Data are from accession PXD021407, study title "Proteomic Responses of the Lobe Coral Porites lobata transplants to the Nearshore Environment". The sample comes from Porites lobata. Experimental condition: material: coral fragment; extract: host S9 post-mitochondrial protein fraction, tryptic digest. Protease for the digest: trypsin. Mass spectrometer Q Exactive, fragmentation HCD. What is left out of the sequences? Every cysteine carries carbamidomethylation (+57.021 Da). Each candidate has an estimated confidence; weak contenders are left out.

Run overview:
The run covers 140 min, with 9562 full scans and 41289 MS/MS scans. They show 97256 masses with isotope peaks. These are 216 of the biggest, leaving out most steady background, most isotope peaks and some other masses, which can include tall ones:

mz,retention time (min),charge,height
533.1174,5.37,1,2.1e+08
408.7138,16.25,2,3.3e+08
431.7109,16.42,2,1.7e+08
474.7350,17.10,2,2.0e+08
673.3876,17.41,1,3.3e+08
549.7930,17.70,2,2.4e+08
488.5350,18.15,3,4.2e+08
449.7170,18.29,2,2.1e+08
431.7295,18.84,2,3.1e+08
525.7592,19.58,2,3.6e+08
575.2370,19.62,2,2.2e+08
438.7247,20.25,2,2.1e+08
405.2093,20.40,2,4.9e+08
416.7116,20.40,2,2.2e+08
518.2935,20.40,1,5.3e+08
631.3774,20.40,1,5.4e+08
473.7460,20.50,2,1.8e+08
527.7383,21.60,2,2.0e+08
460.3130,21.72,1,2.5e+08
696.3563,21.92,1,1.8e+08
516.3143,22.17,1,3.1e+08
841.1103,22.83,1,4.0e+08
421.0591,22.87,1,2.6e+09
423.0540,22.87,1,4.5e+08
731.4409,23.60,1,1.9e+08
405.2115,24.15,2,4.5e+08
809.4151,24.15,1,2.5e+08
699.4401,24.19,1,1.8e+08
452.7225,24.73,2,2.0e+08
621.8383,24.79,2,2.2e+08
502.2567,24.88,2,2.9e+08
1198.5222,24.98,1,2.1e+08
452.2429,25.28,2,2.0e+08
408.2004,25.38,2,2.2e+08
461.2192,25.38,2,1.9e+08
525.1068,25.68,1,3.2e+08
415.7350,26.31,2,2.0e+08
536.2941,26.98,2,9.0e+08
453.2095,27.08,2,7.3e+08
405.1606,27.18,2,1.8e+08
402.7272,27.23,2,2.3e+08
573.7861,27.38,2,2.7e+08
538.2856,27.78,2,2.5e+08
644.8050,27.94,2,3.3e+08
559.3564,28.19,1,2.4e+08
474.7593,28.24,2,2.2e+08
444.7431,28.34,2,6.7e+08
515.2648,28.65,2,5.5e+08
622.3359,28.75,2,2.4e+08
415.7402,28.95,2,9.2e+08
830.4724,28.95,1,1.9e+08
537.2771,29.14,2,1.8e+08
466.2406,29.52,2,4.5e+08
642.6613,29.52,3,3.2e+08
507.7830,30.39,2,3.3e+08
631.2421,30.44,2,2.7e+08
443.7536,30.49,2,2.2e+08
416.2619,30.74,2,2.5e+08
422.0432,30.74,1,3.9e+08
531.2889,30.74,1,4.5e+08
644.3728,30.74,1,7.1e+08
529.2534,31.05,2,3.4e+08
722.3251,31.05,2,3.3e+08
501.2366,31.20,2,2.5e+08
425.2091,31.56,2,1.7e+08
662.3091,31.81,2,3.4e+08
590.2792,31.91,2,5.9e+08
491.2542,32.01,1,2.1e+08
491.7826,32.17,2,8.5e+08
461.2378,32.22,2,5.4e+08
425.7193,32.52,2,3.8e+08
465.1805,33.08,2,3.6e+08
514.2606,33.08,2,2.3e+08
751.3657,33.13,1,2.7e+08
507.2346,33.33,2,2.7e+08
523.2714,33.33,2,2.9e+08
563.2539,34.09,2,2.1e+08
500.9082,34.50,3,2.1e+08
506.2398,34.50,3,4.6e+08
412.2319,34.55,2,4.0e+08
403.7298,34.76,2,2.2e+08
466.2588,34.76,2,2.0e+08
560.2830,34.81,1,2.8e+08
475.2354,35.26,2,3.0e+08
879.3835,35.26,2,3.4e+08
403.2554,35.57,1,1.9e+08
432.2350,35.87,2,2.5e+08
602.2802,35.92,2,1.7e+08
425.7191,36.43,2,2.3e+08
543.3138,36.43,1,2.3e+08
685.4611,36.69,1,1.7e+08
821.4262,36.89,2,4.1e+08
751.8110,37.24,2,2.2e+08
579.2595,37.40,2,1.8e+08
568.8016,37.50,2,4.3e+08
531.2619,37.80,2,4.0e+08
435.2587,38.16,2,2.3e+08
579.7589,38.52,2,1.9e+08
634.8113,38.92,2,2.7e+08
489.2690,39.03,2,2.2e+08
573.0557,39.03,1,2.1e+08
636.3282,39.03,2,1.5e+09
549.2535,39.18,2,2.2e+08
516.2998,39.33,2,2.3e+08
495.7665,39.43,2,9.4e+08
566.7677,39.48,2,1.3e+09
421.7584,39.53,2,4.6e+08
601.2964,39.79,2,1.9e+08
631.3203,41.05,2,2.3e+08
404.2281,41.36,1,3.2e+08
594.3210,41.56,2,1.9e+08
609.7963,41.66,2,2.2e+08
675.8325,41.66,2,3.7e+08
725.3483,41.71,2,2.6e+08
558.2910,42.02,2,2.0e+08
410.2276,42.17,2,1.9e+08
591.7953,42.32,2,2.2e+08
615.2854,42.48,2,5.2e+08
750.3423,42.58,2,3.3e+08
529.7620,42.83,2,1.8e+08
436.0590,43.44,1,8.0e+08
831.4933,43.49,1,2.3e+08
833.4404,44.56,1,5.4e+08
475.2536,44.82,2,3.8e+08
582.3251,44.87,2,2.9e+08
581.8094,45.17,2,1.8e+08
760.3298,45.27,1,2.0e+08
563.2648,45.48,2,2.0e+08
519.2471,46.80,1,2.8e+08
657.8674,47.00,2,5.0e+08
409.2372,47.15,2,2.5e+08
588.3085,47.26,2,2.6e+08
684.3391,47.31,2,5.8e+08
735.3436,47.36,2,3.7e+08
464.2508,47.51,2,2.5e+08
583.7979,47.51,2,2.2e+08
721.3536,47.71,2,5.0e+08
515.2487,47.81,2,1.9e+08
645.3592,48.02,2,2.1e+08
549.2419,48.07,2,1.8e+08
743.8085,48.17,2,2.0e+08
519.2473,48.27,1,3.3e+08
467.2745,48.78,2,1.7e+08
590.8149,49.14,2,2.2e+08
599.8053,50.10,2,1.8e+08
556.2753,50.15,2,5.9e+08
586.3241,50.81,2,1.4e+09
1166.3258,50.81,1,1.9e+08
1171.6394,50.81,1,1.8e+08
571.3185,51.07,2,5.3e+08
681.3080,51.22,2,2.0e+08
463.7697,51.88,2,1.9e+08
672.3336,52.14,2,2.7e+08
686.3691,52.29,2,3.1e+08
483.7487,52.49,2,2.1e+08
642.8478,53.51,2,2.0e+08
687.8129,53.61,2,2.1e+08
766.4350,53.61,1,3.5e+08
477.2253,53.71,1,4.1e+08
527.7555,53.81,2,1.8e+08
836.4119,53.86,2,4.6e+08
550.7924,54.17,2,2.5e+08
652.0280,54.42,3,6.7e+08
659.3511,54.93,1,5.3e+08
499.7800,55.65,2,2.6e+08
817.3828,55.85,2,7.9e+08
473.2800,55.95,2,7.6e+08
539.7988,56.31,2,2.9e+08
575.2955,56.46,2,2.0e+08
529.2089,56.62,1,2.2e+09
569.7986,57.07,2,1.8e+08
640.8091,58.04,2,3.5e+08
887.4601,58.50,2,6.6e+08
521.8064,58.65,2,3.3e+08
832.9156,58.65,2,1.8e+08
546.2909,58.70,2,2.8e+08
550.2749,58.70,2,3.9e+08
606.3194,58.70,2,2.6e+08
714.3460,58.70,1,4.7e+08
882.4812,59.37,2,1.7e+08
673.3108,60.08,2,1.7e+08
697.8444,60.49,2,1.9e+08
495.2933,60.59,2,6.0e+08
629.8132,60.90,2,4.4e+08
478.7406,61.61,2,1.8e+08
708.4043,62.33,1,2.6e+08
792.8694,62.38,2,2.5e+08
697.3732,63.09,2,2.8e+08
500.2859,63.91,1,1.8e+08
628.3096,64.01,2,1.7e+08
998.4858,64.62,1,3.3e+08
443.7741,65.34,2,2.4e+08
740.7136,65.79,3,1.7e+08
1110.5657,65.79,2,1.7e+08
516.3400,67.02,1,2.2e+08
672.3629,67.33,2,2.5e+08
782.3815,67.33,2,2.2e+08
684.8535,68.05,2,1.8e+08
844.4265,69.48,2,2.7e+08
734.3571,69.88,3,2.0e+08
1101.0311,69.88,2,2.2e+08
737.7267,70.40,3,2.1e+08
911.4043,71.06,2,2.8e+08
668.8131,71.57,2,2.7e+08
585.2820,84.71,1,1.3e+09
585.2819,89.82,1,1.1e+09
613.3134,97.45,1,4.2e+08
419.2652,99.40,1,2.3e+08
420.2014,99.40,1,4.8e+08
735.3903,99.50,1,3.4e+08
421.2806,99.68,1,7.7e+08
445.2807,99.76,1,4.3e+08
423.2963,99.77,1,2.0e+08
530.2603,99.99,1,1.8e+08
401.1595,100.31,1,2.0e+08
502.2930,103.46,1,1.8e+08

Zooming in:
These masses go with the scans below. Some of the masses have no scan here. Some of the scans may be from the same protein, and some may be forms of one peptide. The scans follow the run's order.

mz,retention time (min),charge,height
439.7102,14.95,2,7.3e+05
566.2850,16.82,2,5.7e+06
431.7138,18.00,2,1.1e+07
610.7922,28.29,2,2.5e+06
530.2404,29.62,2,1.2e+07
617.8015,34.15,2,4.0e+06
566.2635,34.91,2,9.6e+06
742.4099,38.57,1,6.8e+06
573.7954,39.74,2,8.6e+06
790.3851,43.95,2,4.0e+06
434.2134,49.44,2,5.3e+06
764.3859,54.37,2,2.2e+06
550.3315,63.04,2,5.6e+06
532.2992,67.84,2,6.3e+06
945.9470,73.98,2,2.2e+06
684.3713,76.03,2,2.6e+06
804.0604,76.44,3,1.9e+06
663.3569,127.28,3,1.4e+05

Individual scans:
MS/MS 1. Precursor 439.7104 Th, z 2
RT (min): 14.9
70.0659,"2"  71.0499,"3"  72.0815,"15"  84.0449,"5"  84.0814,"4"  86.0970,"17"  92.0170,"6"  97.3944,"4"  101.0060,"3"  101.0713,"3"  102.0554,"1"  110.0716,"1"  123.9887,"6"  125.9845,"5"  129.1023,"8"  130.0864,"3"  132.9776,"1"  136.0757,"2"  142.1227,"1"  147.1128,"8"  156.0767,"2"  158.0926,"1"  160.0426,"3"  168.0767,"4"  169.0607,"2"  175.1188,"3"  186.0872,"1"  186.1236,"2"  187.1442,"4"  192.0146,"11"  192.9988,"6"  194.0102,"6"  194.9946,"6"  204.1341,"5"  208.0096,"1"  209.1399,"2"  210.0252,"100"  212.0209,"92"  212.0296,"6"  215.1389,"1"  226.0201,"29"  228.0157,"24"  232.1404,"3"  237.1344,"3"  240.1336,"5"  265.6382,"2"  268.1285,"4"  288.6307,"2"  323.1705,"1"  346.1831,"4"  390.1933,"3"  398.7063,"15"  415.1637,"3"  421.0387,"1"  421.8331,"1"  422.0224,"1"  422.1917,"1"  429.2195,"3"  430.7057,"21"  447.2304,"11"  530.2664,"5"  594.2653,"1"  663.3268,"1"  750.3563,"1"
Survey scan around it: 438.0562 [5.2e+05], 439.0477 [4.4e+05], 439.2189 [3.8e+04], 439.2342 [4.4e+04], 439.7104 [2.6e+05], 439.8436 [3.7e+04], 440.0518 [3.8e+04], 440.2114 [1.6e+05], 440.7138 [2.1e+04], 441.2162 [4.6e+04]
Rank 1: QGVM[Oxidation]TNGR
Posterior probability: 99%
Identified fragments: 72.0815 imm. V; 84.0449 imm. Q-NH3; 101.0713 a1; 158.0926 a2; 168.0767 b2-H2O; 169.0607 b2-NH3; 175.1188 y1; 186.0872 b2; 232.1404 y2; 268.1285 b3-NH3; 288.6307 y5-H2O^2; 346.1831 y3; 415.1637 b4-NH3; 429.2195 y4-H2O; 430.7057 precursor-H2O^2; 447.2304 y4; 530.2664 y5-CH4SO; 594.2653 y5; 750.3563 y7

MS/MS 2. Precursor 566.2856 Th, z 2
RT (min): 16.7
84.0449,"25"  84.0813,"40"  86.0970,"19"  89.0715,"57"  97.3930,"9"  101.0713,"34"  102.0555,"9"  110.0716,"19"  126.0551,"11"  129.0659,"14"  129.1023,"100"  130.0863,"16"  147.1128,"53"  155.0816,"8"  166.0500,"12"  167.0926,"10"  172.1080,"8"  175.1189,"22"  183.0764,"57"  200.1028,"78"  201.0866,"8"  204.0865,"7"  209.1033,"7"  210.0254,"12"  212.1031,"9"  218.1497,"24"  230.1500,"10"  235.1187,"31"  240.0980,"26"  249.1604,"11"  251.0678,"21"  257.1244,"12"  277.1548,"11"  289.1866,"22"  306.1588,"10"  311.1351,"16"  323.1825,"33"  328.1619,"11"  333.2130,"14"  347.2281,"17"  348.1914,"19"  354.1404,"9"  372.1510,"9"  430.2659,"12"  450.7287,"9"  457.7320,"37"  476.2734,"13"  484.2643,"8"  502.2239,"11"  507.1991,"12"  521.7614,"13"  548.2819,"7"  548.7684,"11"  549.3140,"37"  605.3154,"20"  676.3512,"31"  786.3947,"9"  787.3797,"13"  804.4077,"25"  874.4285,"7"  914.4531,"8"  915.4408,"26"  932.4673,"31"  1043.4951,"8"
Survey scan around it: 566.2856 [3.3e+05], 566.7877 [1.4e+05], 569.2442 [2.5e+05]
Rank 1: AQQQAEETVK
Posterior probability: 99%
Identified fragments: 84.0449 imm. E-H2O; 84.0813 imm. K-NH3; 101.0713 imm. Q; 102.0555 imm. E; 129.1023 y1-H2O; 130.0863 y1-NH3; 147.1128 y1; 172.1080 a2; 183.0764 b2-NH3; 200.1028 b2; 311.1351 b3-NH3; 328.1619 b3; 347.2281 y3; 457.7320 y8-H2O^2; 476.2734 y4; 521.7614 y9-H2O^2; 605.3154 y5; 676.3512 y6; 786.3947 y7-H2O; 787.3797 y7-NH3; 804.4077 y7; 914.4531 y8-H2O; 915.4408 y8-NH3; 932.4673 y8; 1043.4951 y9-NH3

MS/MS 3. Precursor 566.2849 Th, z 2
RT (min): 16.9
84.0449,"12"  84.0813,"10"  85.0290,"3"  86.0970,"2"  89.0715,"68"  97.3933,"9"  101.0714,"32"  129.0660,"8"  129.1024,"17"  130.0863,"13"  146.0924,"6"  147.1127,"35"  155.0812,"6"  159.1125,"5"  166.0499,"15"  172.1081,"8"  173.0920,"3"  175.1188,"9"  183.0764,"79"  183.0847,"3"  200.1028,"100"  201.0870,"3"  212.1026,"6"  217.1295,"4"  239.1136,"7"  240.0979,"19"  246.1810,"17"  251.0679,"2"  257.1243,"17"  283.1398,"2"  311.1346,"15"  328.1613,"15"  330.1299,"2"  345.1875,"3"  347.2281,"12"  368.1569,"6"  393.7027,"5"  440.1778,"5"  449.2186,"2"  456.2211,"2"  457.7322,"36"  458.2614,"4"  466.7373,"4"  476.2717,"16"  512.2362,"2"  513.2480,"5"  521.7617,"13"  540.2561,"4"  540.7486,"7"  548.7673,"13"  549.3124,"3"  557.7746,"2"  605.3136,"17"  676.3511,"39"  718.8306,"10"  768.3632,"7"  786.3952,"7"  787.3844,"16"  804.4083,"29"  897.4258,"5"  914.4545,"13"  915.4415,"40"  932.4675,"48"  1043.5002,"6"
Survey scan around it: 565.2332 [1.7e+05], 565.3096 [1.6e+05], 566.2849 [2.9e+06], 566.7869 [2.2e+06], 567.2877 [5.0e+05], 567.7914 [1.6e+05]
The same precursor as scan 2 and at about the same time. The peaks in common include that scan's b3, y1, y3, y4, y5, y6, y7 and y8.
Rank 1: AQQQAEETVK
Posterior probability: 99%
Identified fragments: 84.0449 imm. E-H2O; 84.0813 imm. K-NH3; 101.0714 imm. Q; 129.1024 y1-H2O; 130.0863 y1-NH3; 147.1127 y1; 172.1081 a2; 173.0920 internal-AE-CO; 183.0764 b2-NH3; 200.1028 b2; 201.0870 internal-AE; 246.1810 y2; 257.1243 internal-QQ; 311.1346 b3-NH3; 328.1613 b3; 330.1299 internal-AEE; 347.2281 y3; 393.7027 y7-H2O^2; 456.2211 b4; 457.7322 y8-H2O^2; 458.2614 y4-H2O; 466.7373 y8^2; 476.2717 y4; 521.7617 y9-H2O^2; 557.7746 precursor-NH3^2; 605.3136 y5; 676.3511 y6; 786.3952 y7-H2O; 787.3844 y7-NH3; 804.4083 y7; 914.4545 y8-H2O; 915.4415 y8-NH3; 932.4675 y8; 1043.5002 y9-NH3

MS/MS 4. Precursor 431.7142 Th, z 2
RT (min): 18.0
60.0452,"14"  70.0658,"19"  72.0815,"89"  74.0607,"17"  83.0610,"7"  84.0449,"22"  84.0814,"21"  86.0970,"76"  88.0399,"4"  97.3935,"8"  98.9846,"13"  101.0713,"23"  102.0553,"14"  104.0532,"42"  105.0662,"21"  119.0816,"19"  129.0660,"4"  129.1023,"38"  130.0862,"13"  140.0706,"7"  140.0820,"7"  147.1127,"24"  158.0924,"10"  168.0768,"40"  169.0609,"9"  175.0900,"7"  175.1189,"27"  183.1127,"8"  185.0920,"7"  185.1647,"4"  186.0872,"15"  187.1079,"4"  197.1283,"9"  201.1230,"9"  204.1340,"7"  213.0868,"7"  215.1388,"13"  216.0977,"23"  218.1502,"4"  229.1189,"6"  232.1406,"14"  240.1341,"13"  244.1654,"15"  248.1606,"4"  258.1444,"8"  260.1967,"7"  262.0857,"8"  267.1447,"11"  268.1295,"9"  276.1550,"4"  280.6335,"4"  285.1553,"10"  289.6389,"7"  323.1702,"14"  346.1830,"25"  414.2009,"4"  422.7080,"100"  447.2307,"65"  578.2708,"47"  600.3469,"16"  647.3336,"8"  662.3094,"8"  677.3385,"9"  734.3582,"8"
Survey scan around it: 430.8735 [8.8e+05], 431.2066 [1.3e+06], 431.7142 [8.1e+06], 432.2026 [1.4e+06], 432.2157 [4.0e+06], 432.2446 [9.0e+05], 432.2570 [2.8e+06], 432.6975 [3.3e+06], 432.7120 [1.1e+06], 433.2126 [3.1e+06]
Relative to scan 1, this peptide measures about 15.99 Da lighter. Recurring here: scan 1's b2, y1, y2, y3 and y4. Moved by the same mass: that scan's y5 to 578.2708, y7 to 734.3582.
Rank 1: QGVMTNGR
Posterior probability: 99%
Identified fragments: 72.0815 imm. V; 74.0607 imm. T; 84.0449 imm. Q-NH3; 101.0713 a1; 104.0532 imm. M; 158.0924 a2; 168.0768 b2-H2O; 169.0609 b2-NH3; 175.1189 y1; 186.0872 b2; 216.0977 internal-TN; 232.1406 y2; 267.1447 b3-H2O; 268.1295 b3-NH3; 280.6335 y5-H2O^2; 285.1553 b3; 289.6389 y5^2; 346.1830 y3; 422.7080 precursor-H2O^2; 447.2307 y4; 578.2708 y5; 677.3385 y6; 734.3582 y7

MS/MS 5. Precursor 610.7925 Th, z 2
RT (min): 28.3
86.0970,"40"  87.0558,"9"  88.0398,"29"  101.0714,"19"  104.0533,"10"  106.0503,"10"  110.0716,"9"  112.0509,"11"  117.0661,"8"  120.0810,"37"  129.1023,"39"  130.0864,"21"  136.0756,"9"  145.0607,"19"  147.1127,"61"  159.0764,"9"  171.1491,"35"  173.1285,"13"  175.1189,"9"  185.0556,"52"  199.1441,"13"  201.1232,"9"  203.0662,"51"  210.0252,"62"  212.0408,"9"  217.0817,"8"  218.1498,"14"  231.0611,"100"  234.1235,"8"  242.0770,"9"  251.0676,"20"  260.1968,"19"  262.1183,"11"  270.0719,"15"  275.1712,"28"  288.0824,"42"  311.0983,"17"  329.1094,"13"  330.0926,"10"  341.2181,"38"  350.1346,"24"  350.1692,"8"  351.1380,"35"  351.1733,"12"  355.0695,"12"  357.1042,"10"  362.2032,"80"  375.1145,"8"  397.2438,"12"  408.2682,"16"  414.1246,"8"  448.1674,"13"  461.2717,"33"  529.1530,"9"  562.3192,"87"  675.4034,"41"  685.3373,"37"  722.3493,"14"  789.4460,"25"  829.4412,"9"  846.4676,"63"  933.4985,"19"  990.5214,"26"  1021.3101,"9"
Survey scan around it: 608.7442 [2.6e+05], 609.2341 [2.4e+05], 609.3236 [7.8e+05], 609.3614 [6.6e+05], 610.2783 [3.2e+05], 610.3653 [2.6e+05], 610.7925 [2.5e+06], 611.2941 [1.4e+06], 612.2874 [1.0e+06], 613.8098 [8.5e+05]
Rank 1: DDGSGNLTVSGAK
Posterior probability: 99%
Identified fragments: 86.0970 imm. L/I; 87.0558 imm. N; 88.0398 a1; 117.0661 internal-GS-CO; 129.1023 y1-H2O; 130.0864 y1-NH3; 145.0607 internal-GS; 147.1127 y1; 201.1232 y2-NH3; 203.0662 a2; 218.1498 y2; 231.0611 b2; 270.0719 b3-H2O; 275.1712 y3; 288.0824 b3; 357.1042 b4-H2O; 362.2032 y4; 375.1145 b4; 414.1246 b5-H2O; 461.2717 y5; 529.1530 b6-NH3; 562.3192 y6; 675.4034 y7; 789.4460 y8; 829.4412 y9-NH3; 846.4676 y9; 933.4985 y10; 990.5214 y11

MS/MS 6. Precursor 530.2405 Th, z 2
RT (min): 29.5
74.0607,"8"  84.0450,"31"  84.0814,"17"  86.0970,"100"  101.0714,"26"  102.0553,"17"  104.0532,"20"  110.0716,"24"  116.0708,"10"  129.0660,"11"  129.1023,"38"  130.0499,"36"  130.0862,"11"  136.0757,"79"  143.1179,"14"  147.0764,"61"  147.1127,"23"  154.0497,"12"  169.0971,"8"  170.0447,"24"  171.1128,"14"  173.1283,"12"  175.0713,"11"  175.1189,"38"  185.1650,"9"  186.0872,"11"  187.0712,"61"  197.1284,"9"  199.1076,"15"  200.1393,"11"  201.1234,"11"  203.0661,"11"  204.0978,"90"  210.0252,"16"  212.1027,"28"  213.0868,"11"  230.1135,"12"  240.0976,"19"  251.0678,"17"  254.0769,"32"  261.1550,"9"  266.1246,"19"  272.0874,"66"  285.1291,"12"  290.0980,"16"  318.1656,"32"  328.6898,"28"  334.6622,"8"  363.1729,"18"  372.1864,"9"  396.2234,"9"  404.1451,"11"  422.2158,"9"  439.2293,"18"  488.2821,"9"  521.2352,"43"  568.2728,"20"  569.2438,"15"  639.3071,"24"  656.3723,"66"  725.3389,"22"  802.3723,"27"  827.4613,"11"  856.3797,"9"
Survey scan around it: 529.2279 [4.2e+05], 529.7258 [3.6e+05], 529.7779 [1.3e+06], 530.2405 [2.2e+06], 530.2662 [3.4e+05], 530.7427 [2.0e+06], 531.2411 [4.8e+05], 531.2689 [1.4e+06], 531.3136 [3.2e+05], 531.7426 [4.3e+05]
Rank 1: QEYAEYTR
Posterior probability: 90%
Identified fragments: 74.0607 imm. T; 84.0450 imm. E-H2O; 101.0714 a1; 102.0553 imm. E; 136.0757 imm. Y; 175.1189 y1; 230.1135 a2; 240.0976 b2-H2O; 404.1451 b3-NH3; 439.2293 y3; 521.2352 precursor-H2O^2; 568.2728 y4; 639.3071 y5; 802.3723 y6

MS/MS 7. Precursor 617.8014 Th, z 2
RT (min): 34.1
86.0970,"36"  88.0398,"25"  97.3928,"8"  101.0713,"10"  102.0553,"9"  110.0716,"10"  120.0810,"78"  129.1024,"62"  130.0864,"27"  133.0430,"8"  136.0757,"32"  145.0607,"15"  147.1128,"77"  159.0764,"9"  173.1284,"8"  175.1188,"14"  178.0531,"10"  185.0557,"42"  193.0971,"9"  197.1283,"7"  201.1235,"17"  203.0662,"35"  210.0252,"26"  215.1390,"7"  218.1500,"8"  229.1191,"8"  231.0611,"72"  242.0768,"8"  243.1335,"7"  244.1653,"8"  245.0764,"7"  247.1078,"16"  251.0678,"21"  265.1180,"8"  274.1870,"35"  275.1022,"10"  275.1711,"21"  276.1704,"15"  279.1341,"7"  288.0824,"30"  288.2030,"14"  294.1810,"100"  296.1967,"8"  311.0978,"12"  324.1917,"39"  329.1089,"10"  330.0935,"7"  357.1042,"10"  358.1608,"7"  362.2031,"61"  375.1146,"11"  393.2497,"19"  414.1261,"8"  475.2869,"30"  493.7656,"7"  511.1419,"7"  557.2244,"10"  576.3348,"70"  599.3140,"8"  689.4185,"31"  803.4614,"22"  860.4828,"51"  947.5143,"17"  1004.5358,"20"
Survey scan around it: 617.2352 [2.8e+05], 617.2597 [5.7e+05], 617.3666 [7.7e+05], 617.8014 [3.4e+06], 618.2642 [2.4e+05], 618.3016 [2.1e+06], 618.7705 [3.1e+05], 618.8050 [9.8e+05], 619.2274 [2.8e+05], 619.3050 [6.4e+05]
Rank 1: DDGSGNLTISGAK
Posterior probability: 99%
Identified fragments: 86.0970 imm. L/I; 88.0398 a1; 129.1024 y1-H2O; 130.0864 y1-NH3; 145.0607 internal-GS; 147.1128 y1; 197.1283 internal-LT-H2O; 201.1235 y2-NH3; 203.0662 a2; 215.1390 internal-LT; 218.1500 y2; 231.0611 b2; 275.1711 y3; 288.0824 b3; 357.1042 b4-H2O; 362.2031 y4; 375.1146 b4; 414.1261 b5-H2O; 475.2869 y5; 493.7656 y11-H2O^2; 576.3348 y6; 689.4185 y7; 803.4614 y8; 860.4828 y9; 947.5143 y10; 1004.5358 y11

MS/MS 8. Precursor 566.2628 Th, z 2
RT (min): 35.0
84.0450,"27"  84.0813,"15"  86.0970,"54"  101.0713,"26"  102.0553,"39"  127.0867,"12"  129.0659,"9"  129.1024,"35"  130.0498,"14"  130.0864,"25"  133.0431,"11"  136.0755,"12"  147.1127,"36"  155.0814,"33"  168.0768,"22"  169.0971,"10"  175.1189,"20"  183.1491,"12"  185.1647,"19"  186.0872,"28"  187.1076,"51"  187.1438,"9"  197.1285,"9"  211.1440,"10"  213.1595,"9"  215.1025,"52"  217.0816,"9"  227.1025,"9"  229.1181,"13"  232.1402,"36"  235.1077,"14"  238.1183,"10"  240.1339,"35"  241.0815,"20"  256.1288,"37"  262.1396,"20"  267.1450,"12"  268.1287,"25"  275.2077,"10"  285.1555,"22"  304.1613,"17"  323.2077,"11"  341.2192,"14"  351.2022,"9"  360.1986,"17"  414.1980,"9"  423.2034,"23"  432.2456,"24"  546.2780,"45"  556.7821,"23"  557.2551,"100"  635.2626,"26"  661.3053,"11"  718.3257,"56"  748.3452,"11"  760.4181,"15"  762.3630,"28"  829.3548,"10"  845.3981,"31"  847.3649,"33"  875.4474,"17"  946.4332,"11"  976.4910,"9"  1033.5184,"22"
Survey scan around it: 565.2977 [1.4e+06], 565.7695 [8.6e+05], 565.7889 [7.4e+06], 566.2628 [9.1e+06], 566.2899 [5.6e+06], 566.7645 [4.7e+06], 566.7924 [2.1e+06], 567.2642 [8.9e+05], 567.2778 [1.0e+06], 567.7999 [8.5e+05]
Rank 1: QGVEGDWQGR
Posterior probability: 99%
Identified fragments: 84.0450 imm. E-H2O; 101.0713 a1; 102.0553 imm. E; 168.0768 b2-H2O; 175.1189 y1; 186.0872 b2; 232.1402 y2; 267.1450 b3-H2O; 268.1287 b3-NH3; 285.1555 b3; 360.1986 y3; 414.1980 b4; 546.2780 y4; 557.2551 precursor-H2O^2; 661.3053 y5; 718.3257 y6; 829.3548 y7-H2O; 847.3649 y7; 946.4332 y8

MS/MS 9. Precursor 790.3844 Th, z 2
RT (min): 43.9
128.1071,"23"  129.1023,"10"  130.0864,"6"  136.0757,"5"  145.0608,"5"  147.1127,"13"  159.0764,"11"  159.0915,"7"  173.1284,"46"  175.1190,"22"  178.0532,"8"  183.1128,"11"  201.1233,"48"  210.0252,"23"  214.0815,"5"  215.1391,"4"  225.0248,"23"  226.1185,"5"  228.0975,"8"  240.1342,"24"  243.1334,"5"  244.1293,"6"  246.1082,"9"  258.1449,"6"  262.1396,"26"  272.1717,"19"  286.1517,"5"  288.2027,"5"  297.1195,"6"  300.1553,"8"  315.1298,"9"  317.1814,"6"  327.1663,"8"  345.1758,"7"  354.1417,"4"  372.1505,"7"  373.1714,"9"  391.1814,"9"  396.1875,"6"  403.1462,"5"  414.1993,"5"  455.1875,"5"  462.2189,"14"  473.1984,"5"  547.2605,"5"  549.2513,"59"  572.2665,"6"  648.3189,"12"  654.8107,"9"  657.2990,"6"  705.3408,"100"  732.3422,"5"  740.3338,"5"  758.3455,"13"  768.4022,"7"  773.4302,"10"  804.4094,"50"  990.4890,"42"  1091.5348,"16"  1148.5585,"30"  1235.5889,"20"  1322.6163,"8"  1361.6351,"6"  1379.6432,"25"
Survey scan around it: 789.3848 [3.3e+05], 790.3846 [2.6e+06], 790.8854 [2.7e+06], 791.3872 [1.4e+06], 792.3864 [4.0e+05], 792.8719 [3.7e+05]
Rank 1: VTGSSGTWVGVSAEDK
Posterior probability: 99%
Identified fragments: 129.1023 y1-H2O; 130.0864 y1-NH3; 145.0608 internal-GS; 147.1127 y1; 159.0764 internal-TG; 159.0915 imm. W; 173.1284 a2; 183.1128 b2-H2O; 201.1233 b2; 228.0975 internal-TGS-H2O; 240.1342 b3-H2O; 244.1293 y2-H2O; 246.1082 internal-TGS; 258.1449 b3; 262.1396 y2; 317.1814 a4; 327.1663 b4-H2O; 345.1758 b4; 373.1714 y3-H2O; 391.1814 y3; 403.1462 internal-SAED; 414.1993 b5-H2O; 462.2189 y4; 549.2513 y5; 572.2665 b7-H2O; 648.3189 y6; 705.3408 y7; 732.3422 y15-NH3^2; 758.3455 b8-H2O; 804.4094 y8; 990.4890 y9; 1091.5348 y10; 1148.5585 y11; 1235.5889 y12; 1322.6163 y13; 1361.6351 y14-H2O; 1379.6432 y14

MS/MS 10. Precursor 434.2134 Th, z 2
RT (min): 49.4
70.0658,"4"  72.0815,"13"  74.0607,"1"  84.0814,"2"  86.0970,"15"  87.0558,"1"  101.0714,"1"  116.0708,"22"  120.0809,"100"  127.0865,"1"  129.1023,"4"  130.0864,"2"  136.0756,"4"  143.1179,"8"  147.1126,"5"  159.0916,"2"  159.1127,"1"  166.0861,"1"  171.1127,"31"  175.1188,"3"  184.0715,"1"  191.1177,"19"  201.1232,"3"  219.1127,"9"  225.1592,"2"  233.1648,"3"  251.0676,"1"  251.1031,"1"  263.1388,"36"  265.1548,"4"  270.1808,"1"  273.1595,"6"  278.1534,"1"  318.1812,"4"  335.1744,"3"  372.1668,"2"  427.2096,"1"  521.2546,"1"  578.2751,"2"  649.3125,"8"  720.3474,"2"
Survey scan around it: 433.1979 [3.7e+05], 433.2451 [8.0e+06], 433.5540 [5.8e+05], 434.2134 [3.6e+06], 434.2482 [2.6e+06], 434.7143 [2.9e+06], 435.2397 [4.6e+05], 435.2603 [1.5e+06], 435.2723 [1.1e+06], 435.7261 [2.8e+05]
Rank 1: FAAGWGMK
Posterior probability: 99%
Identified fragments: 84.0814 imm. K-NH3; 120.0809 imm. F; 129.1023 y1-H2O; 130.0864 y1-NH3; 147.1126 y1; 159.0916 imm. W; 191.1177 a2; 219.1127 b2; 278.1534 y2; 335.1744 y3; 372.1668 internal-AGWG; 521.2546 y4; 578.2751 y5; 649.3125 y6; 720.3474 y7

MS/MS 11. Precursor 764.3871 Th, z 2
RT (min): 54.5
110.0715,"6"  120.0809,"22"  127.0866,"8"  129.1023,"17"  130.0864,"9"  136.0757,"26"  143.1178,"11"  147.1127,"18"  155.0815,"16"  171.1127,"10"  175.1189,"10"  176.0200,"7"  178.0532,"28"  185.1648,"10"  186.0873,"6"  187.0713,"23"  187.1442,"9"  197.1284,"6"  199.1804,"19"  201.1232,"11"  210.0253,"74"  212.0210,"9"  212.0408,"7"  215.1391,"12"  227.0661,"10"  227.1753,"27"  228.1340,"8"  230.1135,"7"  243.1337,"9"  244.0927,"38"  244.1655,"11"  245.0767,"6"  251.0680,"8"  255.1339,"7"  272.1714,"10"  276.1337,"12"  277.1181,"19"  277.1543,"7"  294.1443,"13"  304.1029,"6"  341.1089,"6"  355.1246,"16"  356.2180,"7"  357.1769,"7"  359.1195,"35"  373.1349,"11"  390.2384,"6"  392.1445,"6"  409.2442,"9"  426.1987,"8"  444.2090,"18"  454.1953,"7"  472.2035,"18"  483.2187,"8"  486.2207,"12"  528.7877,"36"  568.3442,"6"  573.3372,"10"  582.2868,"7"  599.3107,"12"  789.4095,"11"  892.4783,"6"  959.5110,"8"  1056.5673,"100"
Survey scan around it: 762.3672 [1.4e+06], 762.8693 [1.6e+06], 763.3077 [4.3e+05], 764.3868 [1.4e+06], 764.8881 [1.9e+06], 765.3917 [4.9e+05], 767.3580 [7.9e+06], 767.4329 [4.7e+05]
Rank 1: GEGDIPGLTDTTVPR
Posterior probability: 99%
Identified fragments: 175.1189 y1; 187.0713 b2; 244.0927 b3; 272.1714 y2; 341.1089 b4-H2O; 359.1195 b4; 444.2090 a5; 454.1953 b5-H2O; 472.2035 b5; 528.7877 y10^2; 573.3372 y5; 789.4095 y7; 959.5110 y9; 1056.5673 y10

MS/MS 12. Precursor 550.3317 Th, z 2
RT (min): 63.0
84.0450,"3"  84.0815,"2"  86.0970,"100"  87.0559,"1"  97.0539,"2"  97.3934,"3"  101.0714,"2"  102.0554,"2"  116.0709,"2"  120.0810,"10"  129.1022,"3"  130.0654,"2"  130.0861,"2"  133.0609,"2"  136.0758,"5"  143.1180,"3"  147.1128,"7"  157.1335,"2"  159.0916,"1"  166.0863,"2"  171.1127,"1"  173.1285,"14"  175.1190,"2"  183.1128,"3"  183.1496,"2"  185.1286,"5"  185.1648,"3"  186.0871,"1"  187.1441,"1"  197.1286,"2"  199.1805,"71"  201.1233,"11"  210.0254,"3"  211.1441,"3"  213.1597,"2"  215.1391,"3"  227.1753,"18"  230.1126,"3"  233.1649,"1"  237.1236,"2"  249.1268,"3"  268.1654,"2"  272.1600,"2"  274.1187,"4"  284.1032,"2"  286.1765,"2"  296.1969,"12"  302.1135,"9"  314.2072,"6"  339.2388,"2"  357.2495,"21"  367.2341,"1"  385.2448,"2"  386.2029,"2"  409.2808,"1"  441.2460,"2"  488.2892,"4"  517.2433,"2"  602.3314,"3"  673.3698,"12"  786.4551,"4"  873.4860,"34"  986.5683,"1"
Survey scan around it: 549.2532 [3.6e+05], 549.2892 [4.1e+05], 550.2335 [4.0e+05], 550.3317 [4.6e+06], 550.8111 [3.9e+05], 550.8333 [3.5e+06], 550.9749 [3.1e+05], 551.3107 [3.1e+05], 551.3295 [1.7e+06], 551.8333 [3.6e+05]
Rank 1: LISIANMPIK
Posterior probability: 99%
Identified fragments: 84.0815 imm. K-NH3; 86.0970 imm. L/I; 87.0559 imm. N; 129.1022 y1-H2O; 130.0861 y1-NH3; 147.1128 y1; 157.1335 internal-IA-CO; 173.1285 internal-IS-CO; 183.1128 internal-IS-H2O; 183.1496 internal-PI-CO; 185.1286 internal-IA; 186.0871 internal-AN; 199.1805 a2; 201.1233 internal-IS; 211.1441 internal-PI; 227.1753 b2; 272.1600 internal-SIA; 296.1969 b3-H2O; 314.2072 b3; 339.2388 y3-H2O; 357.2495 y3; 385.2448 internal-ISIA; 386.2029 internal-SIAN; 409.2808 b4-H2O; 488.2892 y4; 602.3314 y5; 673.3698 y6; 786.4551 y7; 873.4860 y8; 986.5683 y9

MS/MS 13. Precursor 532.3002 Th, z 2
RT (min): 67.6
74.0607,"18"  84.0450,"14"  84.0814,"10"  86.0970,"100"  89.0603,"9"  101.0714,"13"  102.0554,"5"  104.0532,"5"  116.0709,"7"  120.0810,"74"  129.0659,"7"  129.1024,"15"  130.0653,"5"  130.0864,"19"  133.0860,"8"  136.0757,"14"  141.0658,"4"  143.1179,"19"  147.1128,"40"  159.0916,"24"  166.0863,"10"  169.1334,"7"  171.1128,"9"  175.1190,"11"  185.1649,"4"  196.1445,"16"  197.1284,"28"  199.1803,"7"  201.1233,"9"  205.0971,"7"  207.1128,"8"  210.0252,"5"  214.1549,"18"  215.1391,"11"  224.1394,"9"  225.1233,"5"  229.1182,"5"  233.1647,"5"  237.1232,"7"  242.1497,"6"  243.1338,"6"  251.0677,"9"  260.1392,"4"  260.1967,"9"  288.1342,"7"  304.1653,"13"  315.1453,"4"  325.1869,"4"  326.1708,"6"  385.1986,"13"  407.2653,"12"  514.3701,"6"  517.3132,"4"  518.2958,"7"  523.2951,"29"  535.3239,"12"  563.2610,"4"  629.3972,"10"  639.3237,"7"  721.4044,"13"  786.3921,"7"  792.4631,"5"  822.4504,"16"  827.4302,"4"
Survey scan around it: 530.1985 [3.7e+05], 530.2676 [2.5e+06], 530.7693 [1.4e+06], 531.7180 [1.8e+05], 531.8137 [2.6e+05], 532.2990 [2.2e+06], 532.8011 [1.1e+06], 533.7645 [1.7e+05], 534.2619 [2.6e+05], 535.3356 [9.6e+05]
Rank 1: QLTWQFIK
Posterior probability: 99%
Identified fragments: 74.0607 imm. T; 84.0450 imm. Q-NH3; 84.0814 imm. K-NH3; 86.0970 imm. L/I; 101.0714 a1; 120.0810 imm. F; 129.1024 y1-H2O; 130.0864 y1-NH3; 147.1128 y1; 159.0916 imm. W; 197.1284 internal-LT-H2O; 214.1549 a2; 215.1391 internal-LT; 224.1394 b2-H2O; 225.1233 b2-NH3; 242.1497 b2; 260.1392 internal-TW-CO; 260.1967 y2; 288.1342 internal-TW; 315.1453 internal-WQ; 325.1869 b3-H2O; 326.1708 b3-NH3; 407.2653 y3; 517.3132 y4-H2O; 518.2958 y4-NH3; 523.2951 precursor-H2O^2; 535.3239 y4; 563.2610 internal-TWQF; 639.3237 b5-H2O; 721.4044 y5; 786.3921 b6-H2O; 822.4504 y6

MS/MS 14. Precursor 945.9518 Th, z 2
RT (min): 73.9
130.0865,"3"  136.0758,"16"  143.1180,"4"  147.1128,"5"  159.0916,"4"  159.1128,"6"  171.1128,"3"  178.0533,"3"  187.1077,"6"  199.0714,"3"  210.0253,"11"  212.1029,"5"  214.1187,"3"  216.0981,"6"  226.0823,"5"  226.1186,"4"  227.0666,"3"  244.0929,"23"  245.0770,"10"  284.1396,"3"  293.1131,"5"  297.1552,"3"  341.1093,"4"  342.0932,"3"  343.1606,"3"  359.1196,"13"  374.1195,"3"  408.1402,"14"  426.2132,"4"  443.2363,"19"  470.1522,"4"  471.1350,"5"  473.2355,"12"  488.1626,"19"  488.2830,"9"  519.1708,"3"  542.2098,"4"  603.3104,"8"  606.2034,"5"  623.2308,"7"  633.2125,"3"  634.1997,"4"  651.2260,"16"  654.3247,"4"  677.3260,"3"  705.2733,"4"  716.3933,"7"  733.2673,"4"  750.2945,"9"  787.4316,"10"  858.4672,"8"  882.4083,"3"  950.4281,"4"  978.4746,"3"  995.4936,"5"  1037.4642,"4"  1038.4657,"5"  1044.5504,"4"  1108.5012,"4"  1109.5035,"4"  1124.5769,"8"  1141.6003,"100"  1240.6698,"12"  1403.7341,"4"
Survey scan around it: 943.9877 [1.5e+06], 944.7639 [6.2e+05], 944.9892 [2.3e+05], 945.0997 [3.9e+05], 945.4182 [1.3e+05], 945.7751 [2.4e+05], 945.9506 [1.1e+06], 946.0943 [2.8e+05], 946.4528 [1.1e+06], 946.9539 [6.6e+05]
Rank 1: NEDEYVPWAALDNNIK
Posterior probability: 99%
Identified fragments: 130.0865 y1-NH3; 136.0758 imm. Y; 147.1128 y1; 159.0916 imm. W; 216.0981 a2; 226.0823 b2-H2O; 227.0666 b2-NH3; 244.0929 b2; 245.0770 internal-ED; 284.1396 internal-PW; 293.1131 internal-EY; 341.1093 b3-H2O; 342.0932 b3-NH3; 343.1606 internal-LDN; 359.1196 b3; 374.1195 internal-EDE; 408.1402 internal-DEY; 426.2132 internal-PWAA; 470.1522 b4-H2O; 471.1350 b4-NH3; 488.1626 b4; 488.2830 y4; 603.3104 y5; 623.2308 a5; 633.2125 b5-H2O; 634.1997 b5-NH3; 651.2260 b5; 654.3247 internal-PWAALD; 716.3933 y6; 733.2673 b6-NH3; 750.2945 b6; 787.4316 y7; 858.4672 y8; 1044.5504 y9; 1124.5769 y10-NH3; 1141.6003 y10; 1240.6698 y11; 1403.7341 y12

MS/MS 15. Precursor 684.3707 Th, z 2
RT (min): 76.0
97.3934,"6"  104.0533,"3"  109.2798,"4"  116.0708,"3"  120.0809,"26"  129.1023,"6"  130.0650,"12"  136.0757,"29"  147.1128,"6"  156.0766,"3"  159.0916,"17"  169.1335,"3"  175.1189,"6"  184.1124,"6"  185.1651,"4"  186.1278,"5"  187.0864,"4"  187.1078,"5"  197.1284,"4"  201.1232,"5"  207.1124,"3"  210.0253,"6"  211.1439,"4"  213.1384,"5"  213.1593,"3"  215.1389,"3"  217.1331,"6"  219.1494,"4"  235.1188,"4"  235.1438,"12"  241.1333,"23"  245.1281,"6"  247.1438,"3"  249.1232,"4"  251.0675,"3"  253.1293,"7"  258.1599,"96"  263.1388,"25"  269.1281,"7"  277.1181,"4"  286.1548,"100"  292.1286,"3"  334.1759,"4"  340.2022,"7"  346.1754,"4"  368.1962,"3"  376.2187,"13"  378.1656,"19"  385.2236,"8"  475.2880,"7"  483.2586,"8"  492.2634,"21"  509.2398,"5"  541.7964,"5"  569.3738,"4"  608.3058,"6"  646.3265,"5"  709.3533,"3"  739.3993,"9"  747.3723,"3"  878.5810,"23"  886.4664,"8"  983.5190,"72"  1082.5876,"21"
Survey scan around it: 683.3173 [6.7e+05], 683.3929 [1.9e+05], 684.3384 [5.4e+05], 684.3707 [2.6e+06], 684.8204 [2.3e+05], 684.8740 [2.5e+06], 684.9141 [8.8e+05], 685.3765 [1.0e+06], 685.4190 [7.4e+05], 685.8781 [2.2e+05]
Rank 1: WVVPFTYVTGAK
Posterior probability: 99%
Identified fragments: 120.0809 imm. F; 129.1023 y1-H2O; 136.0757 imm. Y; 147.1128 y1; 159.0916 imm. W; 169.1335 internal-VP-CO; 197.1284 internal-VP; 201.1232 y2-NH3; 217.1331 internal-PF-CO; 235.1438 internal-YV-CO; 245.1281 internal-PF; 249.1232 internal-FT; 258.1599 a2; 263.1388 internal-YV; 286.1548 b2; 346.1754 internal-PFT; 376.2187 y4; 385.2236 b3; 475.2880 y5; 483.2586 y9-H2O^2; 492.2634 y9^2; 509.2398 internal-PFTY; 541.7964 y10^2; 608.3058 internal-PFTYV; 709.3533 internal-PFTYVT; 739.3993 y7; 886.4664 y8; 983.5190 y9; 1082.5876 y10

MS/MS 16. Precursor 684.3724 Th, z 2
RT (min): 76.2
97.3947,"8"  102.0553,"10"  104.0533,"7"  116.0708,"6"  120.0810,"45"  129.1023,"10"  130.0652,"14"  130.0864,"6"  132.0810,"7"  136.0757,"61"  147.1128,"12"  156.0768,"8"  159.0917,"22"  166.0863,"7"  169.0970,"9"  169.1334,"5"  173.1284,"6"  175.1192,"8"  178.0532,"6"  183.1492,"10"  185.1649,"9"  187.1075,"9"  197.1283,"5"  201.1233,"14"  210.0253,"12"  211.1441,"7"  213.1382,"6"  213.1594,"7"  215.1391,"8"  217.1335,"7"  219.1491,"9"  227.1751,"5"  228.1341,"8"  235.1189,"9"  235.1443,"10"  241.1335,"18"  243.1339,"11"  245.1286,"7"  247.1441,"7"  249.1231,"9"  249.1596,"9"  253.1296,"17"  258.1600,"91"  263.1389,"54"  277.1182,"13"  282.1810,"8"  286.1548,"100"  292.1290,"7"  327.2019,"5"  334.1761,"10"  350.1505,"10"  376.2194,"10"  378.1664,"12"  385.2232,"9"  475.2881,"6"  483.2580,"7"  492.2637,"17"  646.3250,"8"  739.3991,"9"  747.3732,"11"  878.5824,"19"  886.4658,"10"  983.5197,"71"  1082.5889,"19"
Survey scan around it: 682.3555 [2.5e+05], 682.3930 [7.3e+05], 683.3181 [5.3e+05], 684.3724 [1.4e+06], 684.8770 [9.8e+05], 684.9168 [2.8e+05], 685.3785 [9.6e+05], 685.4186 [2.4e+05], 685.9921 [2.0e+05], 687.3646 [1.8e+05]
Same precursor as scan 15 and at about the same time. Recurring here: that scan's y1, y4, y5, y7, y8, y9, y9^2 and y10.
Rank 1: WVVPFTYVTGAK
Posterior probability: 99%
Identified fragments: 120.0810 imm. F; 129.1023 y1-H2O; 130.0864 y1-NH3; 136.0757 imm. Y; 147.1128 y1; 159.0917 imm. W; 169.1334 internal-VP-CO; 197.1283 internal-VP; 201.1233 y2-NH3; 217.1335 internal-PF-CO; 235.1443 internal-YV-CO; 245.1286 internal-PF; 249.1231 internal-FT; 258.1600 a2; 263.1389 internal-YV; 286.1548 b2; 376.2194 y4; 385.2232 b3; 475.2881 y5; 483.2580 y9-H2O^2; 492.2637 y9^2; 739.3991 y7; 886.4658 y8; 983.5197 y9; 1082.5889 y10

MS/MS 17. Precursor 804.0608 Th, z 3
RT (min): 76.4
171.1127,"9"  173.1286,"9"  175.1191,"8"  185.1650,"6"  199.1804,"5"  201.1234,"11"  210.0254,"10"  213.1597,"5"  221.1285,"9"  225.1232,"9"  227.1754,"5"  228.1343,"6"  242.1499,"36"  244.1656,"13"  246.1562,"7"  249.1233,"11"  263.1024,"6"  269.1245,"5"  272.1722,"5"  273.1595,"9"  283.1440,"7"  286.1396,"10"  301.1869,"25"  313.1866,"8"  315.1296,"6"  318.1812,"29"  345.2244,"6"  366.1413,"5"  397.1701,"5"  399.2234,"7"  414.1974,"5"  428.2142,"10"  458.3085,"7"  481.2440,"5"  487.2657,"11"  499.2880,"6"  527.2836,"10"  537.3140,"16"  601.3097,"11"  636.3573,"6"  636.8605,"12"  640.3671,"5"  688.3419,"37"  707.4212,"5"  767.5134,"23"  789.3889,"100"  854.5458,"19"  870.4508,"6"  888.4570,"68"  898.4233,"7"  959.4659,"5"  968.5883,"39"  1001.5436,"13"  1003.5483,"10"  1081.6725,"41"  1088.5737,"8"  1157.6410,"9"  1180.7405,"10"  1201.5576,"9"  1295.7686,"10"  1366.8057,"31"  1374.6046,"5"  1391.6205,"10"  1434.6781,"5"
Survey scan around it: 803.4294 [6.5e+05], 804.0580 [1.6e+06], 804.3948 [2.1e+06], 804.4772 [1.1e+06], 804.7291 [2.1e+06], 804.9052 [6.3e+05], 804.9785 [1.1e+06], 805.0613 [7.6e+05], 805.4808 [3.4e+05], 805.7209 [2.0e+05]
Rank 1: GLFYGGPGNLSDGSSLVTSNWGPK
Posterior probability: 99%
Identified fragments: 171.1127 b2; 173.1286 internal-LS-CO; 185.1650 internal-LV-CO; 201.1234 internal-LS; 213.1597 internal-LV; 228.1343 internal-NL; 244.1656 y2; 269.1245 internal-PGN; 301.1869 y3; 318.1812 b3; 481.2440 b4; 487.2657 y4; 601.3097 y5; 688.3419 y6; 789.3889 y7; 870.4508 y8-H2O; 888.4570 y8; 959.4659 b10-NH3; 1001.5436 y9; 1088.5737 y10; 1391.6205 b15-H2O; 1434.6781 y14
Likely also present: LQADVLNSPLVIVAR/2 at m/z 804.48, with 175.1191 y1; 242.1499 b2; 246.1562 y2; 313.1866 b3; 345.2244 y3; 428.2142 b4; 458.3085 y4; 527.2836 b5; 640.3671 b6; 767.5134 y7; 854.5458 y8; 968.5883 y9; 1081.6725 y10; 1180.7405 y11; 1295.7686 y12; 1366.8057 y13

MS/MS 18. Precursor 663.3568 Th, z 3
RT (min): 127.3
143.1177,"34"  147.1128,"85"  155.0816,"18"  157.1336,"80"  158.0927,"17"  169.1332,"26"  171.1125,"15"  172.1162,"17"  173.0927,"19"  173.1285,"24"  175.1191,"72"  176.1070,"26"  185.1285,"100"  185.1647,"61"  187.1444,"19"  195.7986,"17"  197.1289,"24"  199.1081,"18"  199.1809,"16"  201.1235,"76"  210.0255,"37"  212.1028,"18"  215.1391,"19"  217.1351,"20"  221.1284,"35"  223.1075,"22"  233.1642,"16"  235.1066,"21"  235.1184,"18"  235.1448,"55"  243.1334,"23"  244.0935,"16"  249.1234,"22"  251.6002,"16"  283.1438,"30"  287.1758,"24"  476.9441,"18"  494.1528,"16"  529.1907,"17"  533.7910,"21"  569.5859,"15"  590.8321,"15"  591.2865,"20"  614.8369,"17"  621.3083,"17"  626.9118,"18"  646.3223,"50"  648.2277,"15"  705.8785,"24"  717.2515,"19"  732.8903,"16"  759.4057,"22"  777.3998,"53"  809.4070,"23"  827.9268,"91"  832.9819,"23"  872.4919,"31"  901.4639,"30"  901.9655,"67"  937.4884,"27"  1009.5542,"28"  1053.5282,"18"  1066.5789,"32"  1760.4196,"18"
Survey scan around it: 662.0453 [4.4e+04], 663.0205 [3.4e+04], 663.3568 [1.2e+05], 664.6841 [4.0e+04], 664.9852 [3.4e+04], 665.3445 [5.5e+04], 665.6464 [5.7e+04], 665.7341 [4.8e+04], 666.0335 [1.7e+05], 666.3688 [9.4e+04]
Rank 1: none found

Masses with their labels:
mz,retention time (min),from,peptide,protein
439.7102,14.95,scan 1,QGVM[Oxidation]TNGR,Small ribosomal subunit protein eS6 (A0ABN8QSE2)
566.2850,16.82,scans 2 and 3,AQQQAEETVK,Aminopeptidase (A0ABN8Q0E9)
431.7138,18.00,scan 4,QGVMTNGR,Small ribosomal subunit protein eS6 (A0ABN8QSE2)
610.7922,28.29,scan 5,DDGSGNLTVSGAK,a variant or close relative of DUF306 domain-containing protein (A0ABN8Q5M0)
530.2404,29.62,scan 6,QEYAEYTR,Small ribosomal subunit protein eS6 (A0ABN8QSE2)
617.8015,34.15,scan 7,DDGSGNLTISGAK,DUF306 domain-containing protein (A0ABN8Q5M0)
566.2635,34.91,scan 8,QGVEGDWQGR,DUF306 domain-containing protein (A0ABN8Q5M0)
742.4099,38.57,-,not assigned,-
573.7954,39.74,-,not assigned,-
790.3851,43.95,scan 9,VTGSSGTWVGVSAEDK,DUF306 domain-containing protein (A0ABN8Q5M0)
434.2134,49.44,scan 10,FAAGWGMK,DUF306 domain-containing protein (A0ABN8Q5M0)
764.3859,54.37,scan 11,GEGDIPGLTDTTVPR,Small ribosomal subunit protein eS6 (A0ABN8QSE2)
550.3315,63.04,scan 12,LISIANMPIK,Aminopeptidase (A0ABN8Q0E9)
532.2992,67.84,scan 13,QLTWQFIK,Aminopeptidase (A0ABN8Q0E9)
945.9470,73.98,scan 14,NEDEYVPWAALDNNIK,Aminopeptidase (A0ABN8Q0E9)
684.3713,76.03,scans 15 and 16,WVVPFTYVTGAK,Aminopeptidase (A0ABN8Q0E9)
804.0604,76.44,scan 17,GLFYGGPGNLSDGSSLVTSNWGPK,DUF306 domain-containing protein (A0ABN8Q5M0)
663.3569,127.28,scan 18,not assigned,-

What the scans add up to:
- Scans 1, 4, 6 and 11: 3 peptides of Small ribosomal subunit protein eS6 (PLOB_00009739, A0ABN8QSE2). These scans cover residues 65-72, 117-131 and 205-212 of its 244 residues.
- Scans 2, 3, 12, 13, 14, 15 and 16: 5 peptides of Aminopeptidase (PLOB_00050109, A0ABN8Q0E9). These scans cover residues 261-270, 596-607, 698-713, 880-887 and 939-948 of its 980 residues.
- Scans 5, 7, 8, 9, 10 and 17: 6 peptides of DUF306 domain-containing protein (PLOB_00002097, A0ABN8Q5M0) or of its close relatives.